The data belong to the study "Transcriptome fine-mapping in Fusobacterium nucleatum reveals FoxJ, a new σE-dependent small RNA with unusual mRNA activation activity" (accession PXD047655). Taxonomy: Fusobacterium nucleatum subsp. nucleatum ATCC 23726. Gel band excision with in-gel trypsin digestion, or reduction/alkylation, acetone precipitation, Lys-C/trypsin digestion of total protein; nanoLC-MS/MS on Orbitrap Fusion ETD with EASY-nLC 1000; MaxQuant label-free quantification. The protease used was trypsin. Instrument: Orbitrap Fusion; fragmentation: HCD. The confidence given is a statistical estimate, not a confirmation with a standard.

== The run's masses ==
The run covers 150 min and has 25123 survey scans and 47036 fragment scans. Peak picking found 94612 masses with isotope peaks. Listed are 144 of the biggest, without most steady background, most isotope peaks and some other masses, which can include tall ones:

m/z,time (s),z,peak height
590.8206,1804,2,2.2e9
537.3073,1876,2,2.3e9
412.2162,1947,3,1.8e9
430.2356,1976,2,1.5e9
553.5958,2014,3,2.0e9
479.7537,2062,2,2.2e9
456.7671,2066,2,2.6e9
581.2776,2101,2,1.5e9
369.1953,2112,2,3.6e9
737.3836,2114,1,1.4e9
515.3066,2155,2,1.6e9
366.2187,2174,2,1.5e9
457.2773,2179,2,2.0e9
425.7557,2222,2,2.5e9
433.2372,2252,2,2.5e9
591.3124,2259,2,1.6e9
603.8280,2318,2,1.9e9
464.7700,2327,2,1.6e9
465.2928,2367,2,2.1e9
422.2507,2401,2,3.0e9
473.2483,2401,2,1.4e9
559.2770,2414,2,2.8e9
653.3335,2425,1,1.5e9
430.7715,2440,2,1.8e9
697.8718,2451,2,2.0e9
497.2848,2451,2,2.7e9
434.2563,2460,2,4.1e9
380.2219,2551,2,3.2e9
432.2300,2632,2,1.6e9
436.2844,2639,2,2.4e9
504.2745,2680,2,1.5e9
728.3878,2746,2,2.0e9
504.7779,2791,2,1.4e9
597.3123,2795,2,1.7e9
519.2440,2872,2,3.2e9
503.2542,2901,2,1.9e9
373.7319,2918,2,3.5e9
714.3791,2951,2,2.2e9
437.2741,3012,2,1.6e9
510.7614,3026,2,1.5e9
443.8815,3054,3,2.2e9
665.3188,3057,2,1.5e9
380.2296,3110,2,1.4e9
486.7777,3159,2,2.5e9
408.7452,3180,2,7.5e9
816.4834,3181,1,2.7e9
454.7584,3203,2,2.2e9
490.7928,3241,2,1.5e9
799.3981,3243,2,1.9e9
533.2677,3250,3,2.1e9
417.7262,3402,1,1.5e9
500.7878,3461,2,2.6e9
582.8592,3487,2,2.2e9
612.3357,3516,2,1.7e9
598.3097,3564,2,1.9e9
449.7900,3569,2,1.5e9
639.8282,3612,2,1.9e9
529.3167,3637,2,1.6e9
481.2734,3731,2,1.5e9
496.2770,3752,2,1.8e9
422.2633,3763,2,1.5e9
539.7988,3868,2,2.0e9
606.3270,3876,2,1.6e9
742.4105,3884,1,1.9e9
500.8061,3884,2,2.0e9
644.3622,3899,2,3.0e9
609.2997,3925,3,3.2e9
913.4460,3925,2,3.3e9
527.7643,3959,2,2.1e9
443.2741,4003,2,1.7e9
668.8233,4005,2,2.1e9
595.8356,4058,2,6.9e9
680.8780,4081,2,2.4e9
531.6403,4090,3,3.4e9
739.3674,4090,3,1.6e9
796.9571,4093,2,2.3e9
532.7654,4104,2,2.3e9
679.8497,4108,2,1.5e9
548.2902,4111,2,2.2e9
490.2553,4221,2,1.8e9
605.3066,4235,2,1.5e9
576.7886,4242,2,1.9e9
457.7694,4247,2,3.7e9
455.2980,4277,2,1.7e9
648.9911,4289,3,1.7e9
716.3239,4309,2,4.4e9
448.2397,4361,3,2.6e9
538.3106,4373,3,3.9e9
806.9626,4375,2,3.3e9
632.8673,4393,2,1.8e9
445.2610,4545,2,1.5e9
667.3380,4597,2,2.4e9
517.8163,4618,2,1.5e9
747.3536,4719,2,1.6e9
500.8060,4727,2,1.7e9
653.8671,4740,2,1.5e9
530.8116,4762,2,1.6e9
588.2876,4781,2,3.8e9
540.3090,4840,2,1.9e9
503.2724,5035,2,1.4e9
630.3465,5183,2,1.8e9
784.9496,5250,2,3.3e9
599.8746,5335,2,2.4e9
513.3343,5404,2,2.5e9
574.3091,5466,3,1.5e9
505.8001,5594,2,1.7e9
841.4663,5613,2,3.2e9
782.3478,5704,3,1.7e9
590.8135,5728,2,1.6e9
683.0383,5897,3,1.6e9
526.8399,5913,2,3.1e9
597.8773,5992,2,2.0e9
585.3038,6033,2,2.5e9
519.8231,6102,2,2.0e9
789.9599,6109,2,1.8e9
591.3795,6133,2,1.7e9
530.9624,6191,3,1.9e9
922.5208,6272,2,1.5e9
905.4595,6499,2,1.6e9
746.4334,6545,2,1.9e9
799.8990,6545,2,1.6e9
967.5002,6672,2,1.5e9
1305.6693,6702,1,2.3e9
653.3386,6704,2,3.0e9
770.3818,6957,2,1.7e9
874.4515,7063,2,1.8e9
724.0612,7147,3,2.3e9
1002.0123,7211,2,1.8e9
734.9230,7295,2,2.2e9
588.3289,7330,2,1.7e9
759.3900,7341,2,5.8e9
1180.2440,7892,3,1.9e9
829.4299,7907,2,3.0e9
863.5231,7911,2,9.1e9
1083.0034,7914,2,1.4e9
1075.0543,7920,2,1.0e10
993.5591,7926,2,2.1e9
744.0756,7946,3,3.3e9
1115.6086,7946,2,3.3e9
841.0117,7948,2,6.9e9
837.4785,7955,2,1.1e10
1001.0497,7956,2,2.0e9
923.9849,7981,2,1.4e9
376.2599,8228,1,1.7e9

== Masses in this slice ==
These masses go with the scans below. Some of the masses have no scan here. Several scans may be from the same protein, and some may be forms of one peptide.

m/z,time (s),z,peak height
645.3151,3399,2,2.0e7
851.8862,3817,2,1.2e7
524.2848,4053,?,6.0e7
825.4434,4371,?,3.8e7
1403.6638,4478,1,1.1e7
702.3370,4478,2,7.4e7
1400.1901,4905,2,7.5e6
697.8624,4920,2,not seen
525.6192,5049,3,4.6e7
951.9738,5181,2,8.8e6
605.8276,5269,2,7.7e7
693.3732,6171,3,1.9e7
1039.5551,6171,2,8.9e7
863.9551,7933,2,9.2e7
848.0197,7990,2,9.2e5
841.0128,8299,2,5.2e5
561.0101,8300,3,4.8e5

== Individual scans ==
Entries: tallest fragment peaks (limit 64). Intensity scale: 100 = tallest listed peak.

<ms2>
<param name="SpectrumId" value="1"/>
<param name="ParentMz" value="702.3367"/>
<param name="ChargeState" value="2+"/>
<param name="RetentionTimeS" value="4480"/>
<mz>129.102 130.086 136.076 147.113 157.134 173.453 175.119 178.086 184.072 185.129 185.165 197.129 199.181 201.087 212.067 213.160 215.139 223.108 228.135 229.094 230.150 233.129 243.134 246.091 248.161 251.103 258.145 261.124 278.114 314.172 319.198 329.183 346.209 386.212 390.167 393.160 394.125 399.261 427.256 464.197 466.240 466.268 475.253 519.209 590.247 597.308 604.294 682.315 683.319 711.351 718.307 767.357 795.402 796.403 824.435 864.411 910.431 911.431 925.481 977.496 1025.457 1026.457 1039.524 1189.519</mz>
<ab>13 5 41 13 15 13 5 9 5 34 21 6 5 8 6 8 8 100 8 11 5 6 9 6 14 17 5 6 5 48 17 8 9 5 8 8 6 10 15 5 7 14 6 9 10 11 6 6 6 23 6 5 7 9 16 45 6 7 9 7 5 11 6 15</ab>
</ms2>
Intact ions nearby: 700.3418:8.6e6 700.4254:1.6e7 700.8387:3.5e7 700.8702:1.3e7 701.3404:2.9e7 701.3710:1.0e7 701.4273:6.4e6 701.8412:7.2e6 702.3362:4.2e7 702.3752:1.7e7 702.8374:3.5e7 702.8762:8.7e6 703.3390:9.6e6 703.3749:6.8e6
Best match: SYNNTINMFATK
Est. probability: 0.99
Runners-up: none
From: Tryptophan--tRNA ligase (trpS, Q8RGA3)
Peak assignments:
ion	m/z
y1-H2O	129.102
y1-NH3	130.086
imm. Y	136.076
y1	147.113
a2	223.108
y2-H2O	230.150
y2	248.161
b2	251.103
y3	319.198
internal NTI	329.183
internal NMF	393.160
internal NMFA	464.197
y4	466.268
y5	597.308
y6	711.351
y7	824.435
y8	925.481
y9	1039.524
Further peaks fit a co-eluting peptide: VLYDDLTDYQR [z=2] - y1 175.119, b2 213.160, y3 466.240, y5 682.315, y6 795.402, y7 910.431, y8 1025.457

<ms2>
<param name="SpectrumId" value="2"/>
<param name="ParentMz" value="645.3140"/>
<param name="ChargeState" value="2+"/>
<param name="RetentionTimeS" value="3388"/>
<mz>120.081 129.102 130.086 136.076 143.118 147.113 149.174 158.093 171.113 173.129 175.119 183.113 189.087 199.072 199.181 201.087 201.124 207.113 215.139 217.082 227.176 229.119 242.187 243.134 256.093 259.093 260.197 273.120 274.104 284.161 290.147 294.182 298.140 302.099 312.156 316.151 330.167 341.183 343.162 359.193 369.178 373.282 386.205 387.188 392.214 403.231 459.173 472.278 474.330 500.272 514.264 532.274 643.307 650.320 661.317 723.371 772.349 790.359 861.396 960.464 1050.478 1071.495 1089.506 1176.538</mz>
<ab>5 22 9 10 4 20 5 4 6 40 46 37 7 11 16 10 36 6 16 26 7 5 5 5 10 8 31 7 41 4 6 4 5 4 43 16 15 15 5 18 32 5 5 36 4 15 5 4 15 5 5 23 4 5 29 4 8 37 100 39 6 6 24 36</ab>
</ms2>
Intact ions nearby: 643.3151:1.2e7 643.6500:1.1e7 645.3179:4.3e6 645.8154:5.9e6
Best match: ISEVAEEELDR
Est. probability: 0.99
Runners-up: none
From: Putative NADH oxidase (HMPREF0397_0612, D5RBM7)
Peak assignments:
ion	m/z
internal VA-CO	143.118
y1-NH3	158.093
internal VA	171.113
a2	173.129
y1	175.119
b2-H2O	183.113
internal SE-CO	189.087
internal SE-H2O	199.072
internal AE	201.087
b2	201.124
internal EL-CO	215.139
internal SE	217.082
internal EV	229.119
internal EL	243.134
internal EE	259.093
y2-NH3	273.120
y2	290.147
internal SEV-H2O	298.140
b3-H2O	312.156
internal SEV	316.151
b3	330.167
y3-NH3	386.205
internal SEVA	387.188
y3	403.231
internal AEEE	459.173
a5	472.278
b5	500.272
y4-H2O	514.264
y4	532.274
y5-H2O	643.307
y5	661.317
y6-H2O	772.349
y6	790.359
y7	861.396
y8	960.464
y9-H2O	1071.495
y9	1089.506
y10	1176.538

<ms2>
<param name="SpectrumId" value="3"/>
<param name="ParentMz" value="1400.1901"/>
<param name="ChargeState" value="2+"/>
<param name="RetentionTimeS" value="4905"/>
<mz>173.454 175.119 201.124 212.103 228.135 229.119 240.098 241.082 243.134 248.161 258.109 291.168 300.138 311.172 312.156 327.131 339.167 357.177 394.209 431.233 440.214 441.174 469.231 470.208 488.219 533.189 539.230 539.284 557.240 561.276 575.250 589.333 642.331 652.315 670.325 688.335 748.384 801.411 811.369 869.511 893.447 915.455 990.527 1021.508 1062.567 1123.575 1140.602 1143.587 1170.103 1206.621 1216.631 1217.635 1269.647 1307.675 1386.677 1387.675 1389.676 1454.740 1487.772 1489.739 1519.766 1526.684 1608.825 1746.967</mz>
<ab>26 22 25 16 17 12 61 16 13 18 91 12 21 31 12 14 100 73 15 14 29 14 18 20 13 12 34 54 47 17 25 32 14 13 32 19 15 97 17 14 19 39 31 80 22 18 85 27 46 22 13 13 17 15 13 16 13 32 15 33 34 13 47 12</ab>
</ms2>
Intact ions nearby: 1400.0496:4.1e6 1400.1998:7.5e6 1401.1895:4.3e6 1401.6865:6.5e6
Best match: EQVMSIVTDSTPLEEPKNPDNNITK
Est. probability: 0.99
Runners-up: none
From: a variant or close relative of Tryptophan--tRNA ligase (trpS, Q8RGA3)
Peak assignments:
ion	m/z
internal SI	201.124
internal NP	212.103
internal QV	228.135
b2-H2O	240.098
b2-NH3	241.082
internal LE	243.134
y2	248.161
b2	258.109
internal NPD	327.131
b3-H2O	339.167
b3	357.177
internal VMSI	431.233
internal NPDN	441.174
internal PLEE	469.231
b4-H2O	470.208
b4	488.219
b5-H2O	557.240
b5	575.250
y5	589.333
b6-H2O	670.325
b6	688.335
y7	801.411
y8	915.455
y10-NH3	1123.575
y10	1140.602
y11	1269.647
y14	1608.825

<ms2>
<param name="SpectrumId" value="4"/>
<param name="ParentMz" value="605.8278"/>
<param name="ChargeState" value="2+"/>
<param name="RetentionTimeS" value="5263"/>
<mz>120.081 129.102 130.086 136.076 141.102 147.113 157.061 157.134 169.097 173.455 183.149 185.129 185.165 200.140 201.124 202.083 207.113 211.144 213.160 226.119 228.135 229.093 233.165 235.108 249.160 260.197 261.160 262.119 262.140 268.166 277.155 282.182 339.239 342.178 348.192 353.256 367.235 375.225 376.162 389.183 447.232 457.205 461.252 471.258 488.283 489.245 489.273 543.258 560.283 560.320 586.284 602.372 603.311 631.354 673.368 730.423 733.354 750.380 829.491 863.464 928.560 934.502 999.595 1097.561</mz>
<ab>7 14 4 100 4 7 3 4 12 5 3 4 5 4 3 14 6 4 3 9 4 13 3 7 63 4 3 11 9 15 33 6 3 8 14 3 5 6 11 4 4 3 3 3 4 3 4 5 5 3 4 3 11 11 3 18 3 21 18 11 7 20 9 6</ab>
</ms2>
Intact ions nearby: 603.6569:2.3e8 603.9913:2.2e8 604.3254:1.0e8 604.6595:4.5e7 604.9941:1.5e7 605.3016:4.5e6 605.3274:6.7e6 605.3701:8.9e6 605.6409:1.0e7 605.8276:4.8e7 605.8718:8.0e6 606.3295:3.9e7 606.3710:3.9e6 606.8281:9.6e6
Best match: IYALFNNIDK
Est. probability: 0.99
Runners-up: none
From: Tryptophan--tRNA ligase (trpS, Q8RGA3)
Peak assignments:
ion	m/z
imm. F	120.081
y1-H2O	129.102
y1-NH3	130.086
imm. Y	136.076
y1	147.113
internal AL-CO	157.134
internal AL	185.129
internal NI-CO	200.140
internal YA-CO	207.113
internal NI	228.135
internal NN	229.093
internal LF-CO	233.165
internal YA	235.108
a2	249.160
internal LF	261.160
internal FN	262.119
y2	262.140
b2	277.155
internal NNI	342.178
b3	348.192
y3	375.225
internal FNN	376.162
internal NNID	457.205
y4-H2O	471.258
internal LFNN	489.245
y5-NH3	586.284
y5	603.311
y6-NH3	733.354
y6	750.380
y7	863.464
y8	934.502
y9	1097.561
Further peaks fit a co-eluting peptide: IPAVVVAISGGAR [z=2] - b2 211.144, b3 282.182, y5 447.232, y6 560.320, y7 631.354, y8 730.423, y9 829.491, y10 928.560, y11 999.595

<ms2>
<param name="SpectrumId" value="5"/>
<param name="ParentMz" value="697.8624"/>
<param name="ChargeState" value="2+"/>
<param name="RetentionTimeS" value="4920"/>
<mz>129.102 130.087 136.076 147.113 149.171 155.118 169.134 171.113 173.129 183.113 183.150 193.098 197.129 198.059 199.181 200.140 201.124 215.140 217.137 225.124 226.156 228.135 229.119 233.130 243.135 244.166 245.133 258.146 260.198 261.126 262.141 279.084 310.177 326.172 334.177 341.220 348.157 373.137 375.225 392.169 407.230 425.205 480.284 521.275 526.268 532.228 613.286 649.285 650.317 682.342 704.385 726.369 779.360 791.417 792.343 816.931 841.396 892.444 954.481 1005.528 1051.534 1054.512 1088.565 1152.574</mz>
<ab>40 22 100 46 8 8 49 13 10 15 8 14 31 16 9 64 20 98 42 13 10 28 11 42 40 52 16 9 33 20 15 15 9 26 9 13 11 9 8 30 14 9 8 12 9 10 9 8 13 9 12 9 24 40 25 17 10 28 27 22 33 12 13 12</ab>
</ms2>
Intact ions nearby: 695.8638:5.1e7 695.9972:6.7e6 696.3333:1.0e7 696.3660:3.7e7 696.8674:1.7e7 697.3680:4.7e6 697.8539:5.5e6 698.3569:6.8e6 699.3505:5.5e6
Best match: EITPYSSLEDIK
Est. probability: 0.90
Runners-up: none
From: 3-oxoacid CoA-transferase, B subunit (dxnH2, D5RCS1)
Peak assignments:
ion	m/z
y1-H2O	129.102
y1-NH3	130.087
imm. Y	136.076
y1	147.113
a2	215.140
b2-H2O	225.124
b2	243.135
y2	260.198
b3-H2O	326.172
internal PYS	348.157
y3	375.225
y9²⁺	526.268
y6	704.385
y7	791.417
y8	954.481
y9	1051.534
y10	1152.574
Further peaks fit a co-eluting peptide: IMM[Oxidation]LLEENYPK [z=2] - y2 244.166, b2 245.133, b3 392.169, y3 407.230, y4 521.275, y5 650.317, y6 779.360, y7 892.444, y8 1005.528

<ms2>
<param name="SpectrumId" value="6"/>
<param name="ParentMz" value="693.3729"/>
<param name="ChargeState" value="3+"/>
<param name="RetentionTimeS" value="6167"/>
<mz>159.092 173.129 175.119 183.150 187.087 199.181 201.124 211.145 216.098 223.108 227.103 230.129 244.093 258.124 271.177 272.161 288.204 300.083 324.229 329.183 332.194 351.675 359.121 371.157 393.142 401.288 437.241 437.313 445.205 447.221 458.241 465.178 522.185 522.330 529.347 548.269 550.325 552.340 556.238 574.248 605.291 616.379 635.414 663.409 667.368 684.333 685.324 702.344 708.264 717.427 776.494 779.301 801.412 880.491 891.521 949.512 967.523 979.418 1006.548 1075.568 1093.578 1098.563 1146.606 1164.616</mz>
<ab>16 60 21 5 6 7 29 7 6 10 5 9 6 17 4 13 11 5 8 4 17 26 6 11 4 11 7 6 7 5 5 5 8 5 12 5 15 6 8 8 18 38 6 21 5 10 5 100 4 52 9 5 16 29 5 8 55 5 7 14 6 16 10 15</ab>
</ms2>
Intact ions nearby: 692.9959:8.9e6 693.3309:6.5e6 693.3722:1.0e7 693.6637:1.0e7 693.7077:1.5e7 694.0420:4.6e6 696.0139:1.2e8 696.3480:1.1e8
Best match: LPEPLILDDSAIVPGTDGQK
Est. probability: 0.99
Runners-up: none
From: Tryptophan--tRNA ligase (trpS, Q8RGA3)
Peak assignments:
ion	m/z
a2	183.150
b2	211.145
internal PE	227.103
internal PLI	324.229
y3	332.194
y7²⁺	351.675
internal PGTD	371.157
b4	437.241
internal PLIL	437.313
y4	447.221
a5	522.330
y5	548.269
b5	550.325
internal PLILD	552.340
internal PGTDGQ	556.238
y6	605.291
a6	635.414
b6	663.409
internal PLILDD	667.368
y7-H2O	684.333
y7	702.344
b7	776.494
y8	801.412
b8	891.521
y10-H2O	967.523
b9	1006.548
b10-H2O	1075.568
b10	1093.578
b11-H2O	1146.606
b11	1164.616
Further peaks fit a co-eluting peptide: TVAWYDNEMSYTSQLIR [z=3] - y1 175.119, b2 201.124, b3 272.161, y2 288.204, y3 401.288, b4 458.241, y4 529.347, y5 616.379, y6 717.427, y7 880.491, b8 979.418, y9 1098.563

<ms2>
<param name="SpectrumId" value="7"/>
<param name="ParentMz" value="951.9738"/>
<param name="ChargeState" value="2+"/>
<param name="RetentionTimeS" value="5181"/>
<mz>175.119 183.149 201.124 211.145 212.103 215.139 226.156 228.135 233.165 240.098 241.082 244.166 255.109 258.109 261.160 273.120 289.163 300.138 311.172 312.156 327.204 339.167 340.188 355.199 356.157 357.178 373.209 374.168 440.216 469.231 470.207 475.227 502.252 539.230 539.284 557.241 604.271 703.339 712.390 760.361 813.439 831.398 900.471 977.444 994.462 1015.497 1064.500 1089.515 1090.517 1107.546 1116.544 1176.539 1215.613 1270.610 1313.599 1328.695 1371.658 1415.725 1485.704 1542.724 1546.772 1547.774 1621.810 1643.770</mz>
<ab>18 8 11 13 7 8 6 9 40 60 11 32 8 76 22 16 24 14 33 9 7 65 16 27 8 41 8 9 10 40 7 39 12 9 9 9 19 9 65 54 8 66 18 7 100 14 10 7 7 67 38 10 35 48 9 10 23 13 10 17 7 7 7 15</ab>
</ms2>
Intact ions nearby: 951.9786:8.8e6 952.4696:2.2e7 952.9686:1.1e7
Compared with scan 3, the neutral mass is about 896.43 Da lighter. Recurring here: scan 3's b2 and b3. Shifted by that mass: scan 3's y10 to 244.166 (y2 here), y11 to 373.209 (y3 here), y14 to 712.390 (y6 here).
Best match: EQVMSIVTDSTPLEEPK
Est. probability: 0.99
Runners-up: none
From: Tryptophan--tRNA ligase (trpS, Q8RGA3)
Peak assignments:
ion	m/z
internal PL-CO	183.149
internal SI	201.124
internal PL	211.145
y2-H2O	226.156
internal QV	228.135
b2-H2O	240.098
b2-NH3	241.082
y2	244.166
b2	258.109
b3-H2O	339.167
internal PLE	340.188
y3-H2O	355.199
b3	357.178
y3	373.209
internal PLEE	469.231
b4-H2O	470.207
y4	502.252
b5-H2O	557.241
y6	712.390
y7	813.439
y8	900.471
y9	1015.497
b10	1090.517
y10	1116.544
y11	1215.613
b12-H2O	1270.610
y12	1328.695
y13	1415.725
y14	1546.772
y14 13C	1547.774

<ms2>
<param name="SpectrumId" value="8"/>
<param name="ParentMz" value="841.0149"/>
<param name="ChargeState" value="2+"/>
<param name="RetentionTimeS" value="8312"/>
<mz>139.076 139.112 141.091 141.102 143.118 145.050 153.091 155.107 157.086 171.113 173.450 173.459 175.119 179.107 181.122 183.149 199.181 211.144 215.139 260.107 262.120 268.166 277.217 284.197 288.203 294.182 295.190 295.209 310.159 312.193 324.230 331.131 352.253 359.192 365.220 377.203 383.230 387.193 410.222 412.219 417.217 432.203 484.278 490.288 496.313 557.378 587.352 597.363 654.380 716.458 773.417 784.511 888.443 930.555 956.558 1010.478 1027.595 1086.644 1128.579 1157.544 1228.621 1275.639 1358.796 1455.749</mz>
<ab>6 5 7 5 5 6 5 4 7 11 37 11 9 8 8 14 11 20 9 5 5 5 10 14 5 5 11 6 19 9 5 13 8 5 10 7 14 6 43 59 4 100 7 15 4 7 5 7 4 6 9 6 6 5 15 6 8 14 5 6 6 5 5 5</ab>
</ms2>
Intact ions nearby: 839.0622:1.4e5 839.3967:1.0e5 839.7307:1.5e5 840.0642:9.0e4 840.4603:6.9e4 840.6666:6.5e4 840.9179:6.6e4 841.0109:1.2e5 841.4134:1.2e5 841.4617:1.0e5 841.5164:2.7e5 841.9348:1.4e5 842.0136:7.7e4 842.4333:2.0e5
Best match: LPLTAVGVVDLIITEK
Est. probability: 0.90
Runners-up: none
From: 3-oxoacid CoA-transferase, B subunit (dxnH2, D5RCS1)
Peak assignments:
ion	m/z
a2	183.149
b2	211.144
b3	324.230
y3-H2O	359.192
y3	377.203
y4	490.288
b5	496.313
y6	716.458
y8	930.555
y10	1086.644

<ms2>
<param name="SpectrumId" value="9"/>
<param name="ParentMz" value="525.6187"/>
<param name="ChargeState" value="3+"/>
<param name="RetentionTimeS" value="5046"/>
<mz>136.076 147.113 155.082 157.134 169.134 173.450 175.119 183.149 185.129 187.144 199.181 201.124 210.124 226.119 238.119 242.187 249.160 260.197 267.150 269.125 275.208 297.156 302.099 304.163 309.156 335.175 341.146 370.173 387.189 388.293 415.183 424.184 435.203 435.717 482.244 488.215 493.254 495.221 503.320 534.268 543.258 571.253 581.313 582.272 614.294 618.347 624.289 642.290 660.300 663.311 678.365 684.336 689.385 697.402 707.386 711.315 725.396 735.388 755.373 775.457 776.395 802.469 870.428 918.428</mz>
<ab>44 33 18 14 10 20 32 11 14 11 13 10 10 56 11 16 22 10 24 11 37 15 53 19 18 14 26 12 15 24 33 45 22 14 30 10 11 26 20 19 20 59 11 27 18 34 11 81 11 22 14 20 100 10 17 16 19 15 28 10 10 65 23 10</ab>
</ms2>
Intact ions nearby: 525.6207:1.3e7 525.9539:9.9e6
Best match: AT[Dehydrated]TAADFIIADDLKK
Est. probability: 0.65
Runners-up: ATT[Dehydrated]AADFIIADDLKK (0.20)
The fragments leave the site open.
From: 3-oxoacid CoA-transferase, B subunit (dxnH2, D5RCS1)
Peak assignments (best match):
ion	m/z
y1	147.113
b2	155.082
b3-H2O	238.119
y2	275.208
internal ADD	302.099
b4-H2O	309.156
y3	388.293
internal IADD	415.183
b6-H2O	495.221
y4	503.320
y5	618.347
b7-H2O	642.290
b7	660.300
y6	689.385
b8-H2O	755.373
y7	802.469

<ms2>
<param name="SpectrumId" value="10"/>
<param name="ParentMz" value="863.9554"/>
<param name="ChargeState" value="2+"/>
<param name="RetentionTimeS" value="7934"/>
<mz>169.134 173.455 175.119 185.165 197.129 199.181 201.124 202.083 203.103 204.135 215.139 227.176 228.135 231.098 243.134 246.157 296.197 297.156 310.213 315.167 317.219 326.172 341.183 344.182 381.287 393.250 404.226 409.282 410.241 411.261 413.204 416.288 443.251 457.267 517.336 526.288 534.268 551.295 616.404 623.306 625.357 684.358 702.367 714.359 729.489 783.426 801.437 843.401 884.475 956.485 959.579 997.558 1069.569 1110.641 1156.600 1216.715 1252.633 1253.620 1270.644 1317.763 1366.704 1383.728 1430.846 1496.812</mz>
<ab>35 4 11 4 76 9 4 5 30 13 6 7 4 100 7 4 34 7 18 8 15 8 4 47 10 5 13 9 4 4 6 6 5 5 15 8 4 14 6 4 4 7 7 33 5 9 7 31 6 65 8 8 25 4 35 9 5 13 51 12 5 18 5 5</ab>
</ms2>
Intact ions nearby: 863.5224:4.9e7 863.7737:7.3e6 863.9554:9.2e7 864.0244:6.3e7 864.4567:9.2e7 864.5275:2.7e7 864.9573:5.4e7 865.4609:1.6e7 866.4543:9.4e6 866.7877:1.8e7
Best match: TELLNSILEYFGTAR
Est. probability: 0.99
Runners-up: none
From: Tryptophan--tRNA ligase (trpS, Q8RGA3)
Peak assignments:
ion	m/z
y1	175.119
internal LL-CO	199.181
internal SI	201.124
internal NS	202.083
a2	203.103
internal EL-CO	215.139
internal LL	227.176
internal LN	228.135
b2	231.098
internal EL	243.134
y2	246.157
internal LNS-H2O	297.156
internal LNS	315.167
b3-H2O	326.172
b3	344.182
y4	404.226
internal SILE	443.251
b4	457.267
y9-H2O²⁺	526.288
y5-NH3	534.268
y5	551.295
y6	714.359
y7	843.401
y8	956.485
y9	1069.569
y10	1156.600
y11-H2O	1252.633
y11-NH3	1253.620
y11	1270.644
y12-NH3	1366.704
y12	1383.728
y13	1496.812
Further peaks fit a co-eluting peptide: VPVITGSITELVTVLGK [z=2] - b2 197.129, y2 204.135, b3 296.197, y3 317.219, b4 409.282, y4 416.288, y5 517.336, y6 616.404, y7 729.489, y9 959.579, b10 997.558, b11 1110.641, y12 1216.715, y13 1317.763, y14 1430.846

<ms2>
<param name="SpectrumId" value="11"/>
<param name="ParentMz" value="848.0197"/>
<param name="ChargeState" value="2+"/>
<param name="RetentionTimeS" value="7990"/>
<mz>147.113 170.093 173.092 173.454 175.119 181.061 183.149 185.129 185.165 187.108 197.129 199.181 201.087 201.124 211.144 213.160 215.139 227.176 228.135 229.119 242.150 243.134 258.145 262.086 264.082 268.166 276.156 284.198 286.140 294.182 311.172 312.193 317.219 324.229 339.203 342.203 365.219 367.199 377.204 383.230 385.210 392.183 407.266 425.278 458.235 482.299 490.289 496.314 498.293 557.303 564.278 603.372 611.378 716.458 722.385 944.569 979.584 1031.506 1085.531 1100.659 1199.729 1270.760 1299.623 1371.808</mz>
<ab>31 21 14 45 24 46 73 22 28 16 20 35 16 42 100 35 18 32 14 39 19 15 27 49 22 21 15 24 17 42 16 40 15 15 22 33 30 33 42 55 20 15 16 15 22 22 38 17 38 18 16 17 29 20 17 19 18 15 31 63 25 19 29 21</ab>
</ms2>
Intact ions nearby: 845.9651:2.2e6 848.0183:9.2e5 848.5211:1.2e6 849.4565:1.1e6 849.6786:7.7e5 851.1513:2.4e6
Best match: no reliable match

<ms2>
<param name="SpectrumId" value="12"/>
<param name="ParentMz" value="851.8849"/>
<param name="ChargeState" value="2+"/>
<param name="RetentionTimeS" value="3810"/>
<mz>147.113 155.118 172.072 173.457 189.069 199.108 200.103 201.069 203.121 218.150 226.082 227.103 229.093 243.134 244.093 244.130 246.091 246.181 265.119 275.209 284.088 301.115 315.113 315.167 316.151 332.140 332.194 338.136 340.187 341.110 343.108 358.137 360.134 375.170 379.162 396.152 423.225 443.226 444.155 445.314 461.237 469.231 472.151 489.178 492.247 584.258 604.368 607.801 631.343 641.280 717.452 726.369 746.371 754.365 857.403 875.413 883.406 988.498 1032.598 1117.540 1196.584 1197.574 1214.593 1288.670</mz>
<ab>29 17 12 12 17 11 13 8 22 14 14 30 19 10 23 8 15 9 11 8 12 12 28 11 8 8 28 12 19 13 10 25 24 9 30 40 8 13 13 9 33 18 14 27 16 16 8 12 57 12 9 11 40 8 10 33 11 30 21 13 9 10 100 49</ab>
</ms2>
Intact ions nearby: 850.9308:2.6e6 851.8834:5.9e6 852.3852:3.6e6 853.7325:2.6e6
Best match: MGGNEPELEDGIENAK
Est. probability: 0.99
Runners-up: none
From: Putative NADH oxidase (HMPREF0397_0612, D5RBM7)
Peak assignments:
ion	m/z
y1	147.113
internal GN	172.072
b2	189.069
internal EP-CO	199.108
y2	218.150
internal NE-H2O	226.082
internal EP	227.103
internal GGN	229.093
internal EL	243.134
internal NE	244.093
b3	246.091
internal GNE	301.115
y3-NH3	315.167
a4	332.140
y3	332.194
internal PEL	340.187
b4-NH3	343.108
internal GGNE	358.137
b4	360.134
y4-H2O	443.226
y4	461.237
internal EPEL	469.231
b5-NH3	472.151
b5	489.178
internal PELED	584.258
y11²⁺	607.801
y6	631.343
internal PELEDG	641.280
y7	746.371
y8-H2O	857.403
y8	875.413
y9	988.498
y10	1117.540
y11-H2O	1196.584
y11-NH3	1197.574
y11	1214.593

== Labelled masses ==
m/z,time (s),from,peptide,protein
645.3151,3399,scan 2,ISEVAEEELDR,Putative NADH oxidase (D5RBM7)
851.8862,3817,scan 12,MGGNEPELEDGIENAK,Putative NADH oxidase (D5RBM7)
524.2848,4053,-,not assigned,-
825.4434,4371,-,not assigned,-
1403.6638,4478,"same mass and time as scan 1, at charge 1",SYNNTINMFATK,trpS
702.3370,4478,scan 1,SYNNTINMFATK,trpS
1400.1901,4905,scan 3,EQVMSIVTDSTPLEEPKNPDNNITK,a variant or close relative of trpS
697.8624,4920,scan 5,EITPYSSLEDIK,dxnH2
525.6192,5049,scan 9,AT[Dehydrated]TAADFIIADDLKK (site uncertain),dxnH2
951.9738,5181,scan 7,EQVMSIVTDSTPLEEPK,trpS
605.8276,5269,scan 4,IYALFNNIDK,trpS
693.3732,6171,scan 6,LPEPLILDDSAIVPGTDGQK,trpS
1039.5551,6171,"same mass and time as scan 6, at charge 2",LPEPLILDDSAIVPGTDGQK,trpS
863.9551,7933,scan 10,TELLNSILEYFGTAR,trpS
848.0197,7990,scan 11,not assigned,-
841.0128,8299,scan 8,LPLTAVGVVDLIITEK,dxnH2
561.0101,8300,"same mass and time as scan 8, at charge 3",LPLTAVGVVDLIITEK,dxnH2

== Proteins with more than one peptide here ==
- Scans 1, 3, 4, 6, 7 and 10: 6 peptides of Tryptophan--tRNA ligase (trpS, Q8RGA3) or of its close relatives.
- Scans 2 and 12: 2 peptides of Putative NADH oxidase (HMPREF0397_0612, D5RBM7). These scans cover residues 113-123 and 196-211 of its 314 residues.
- Scans 5, 8 and 9: 3 peptides of 3-oxoacid CoA-transferase, B subunit (dxnH2, D5RCS1). These scans cover residues 162-177 and 191-217 of its 217 residues.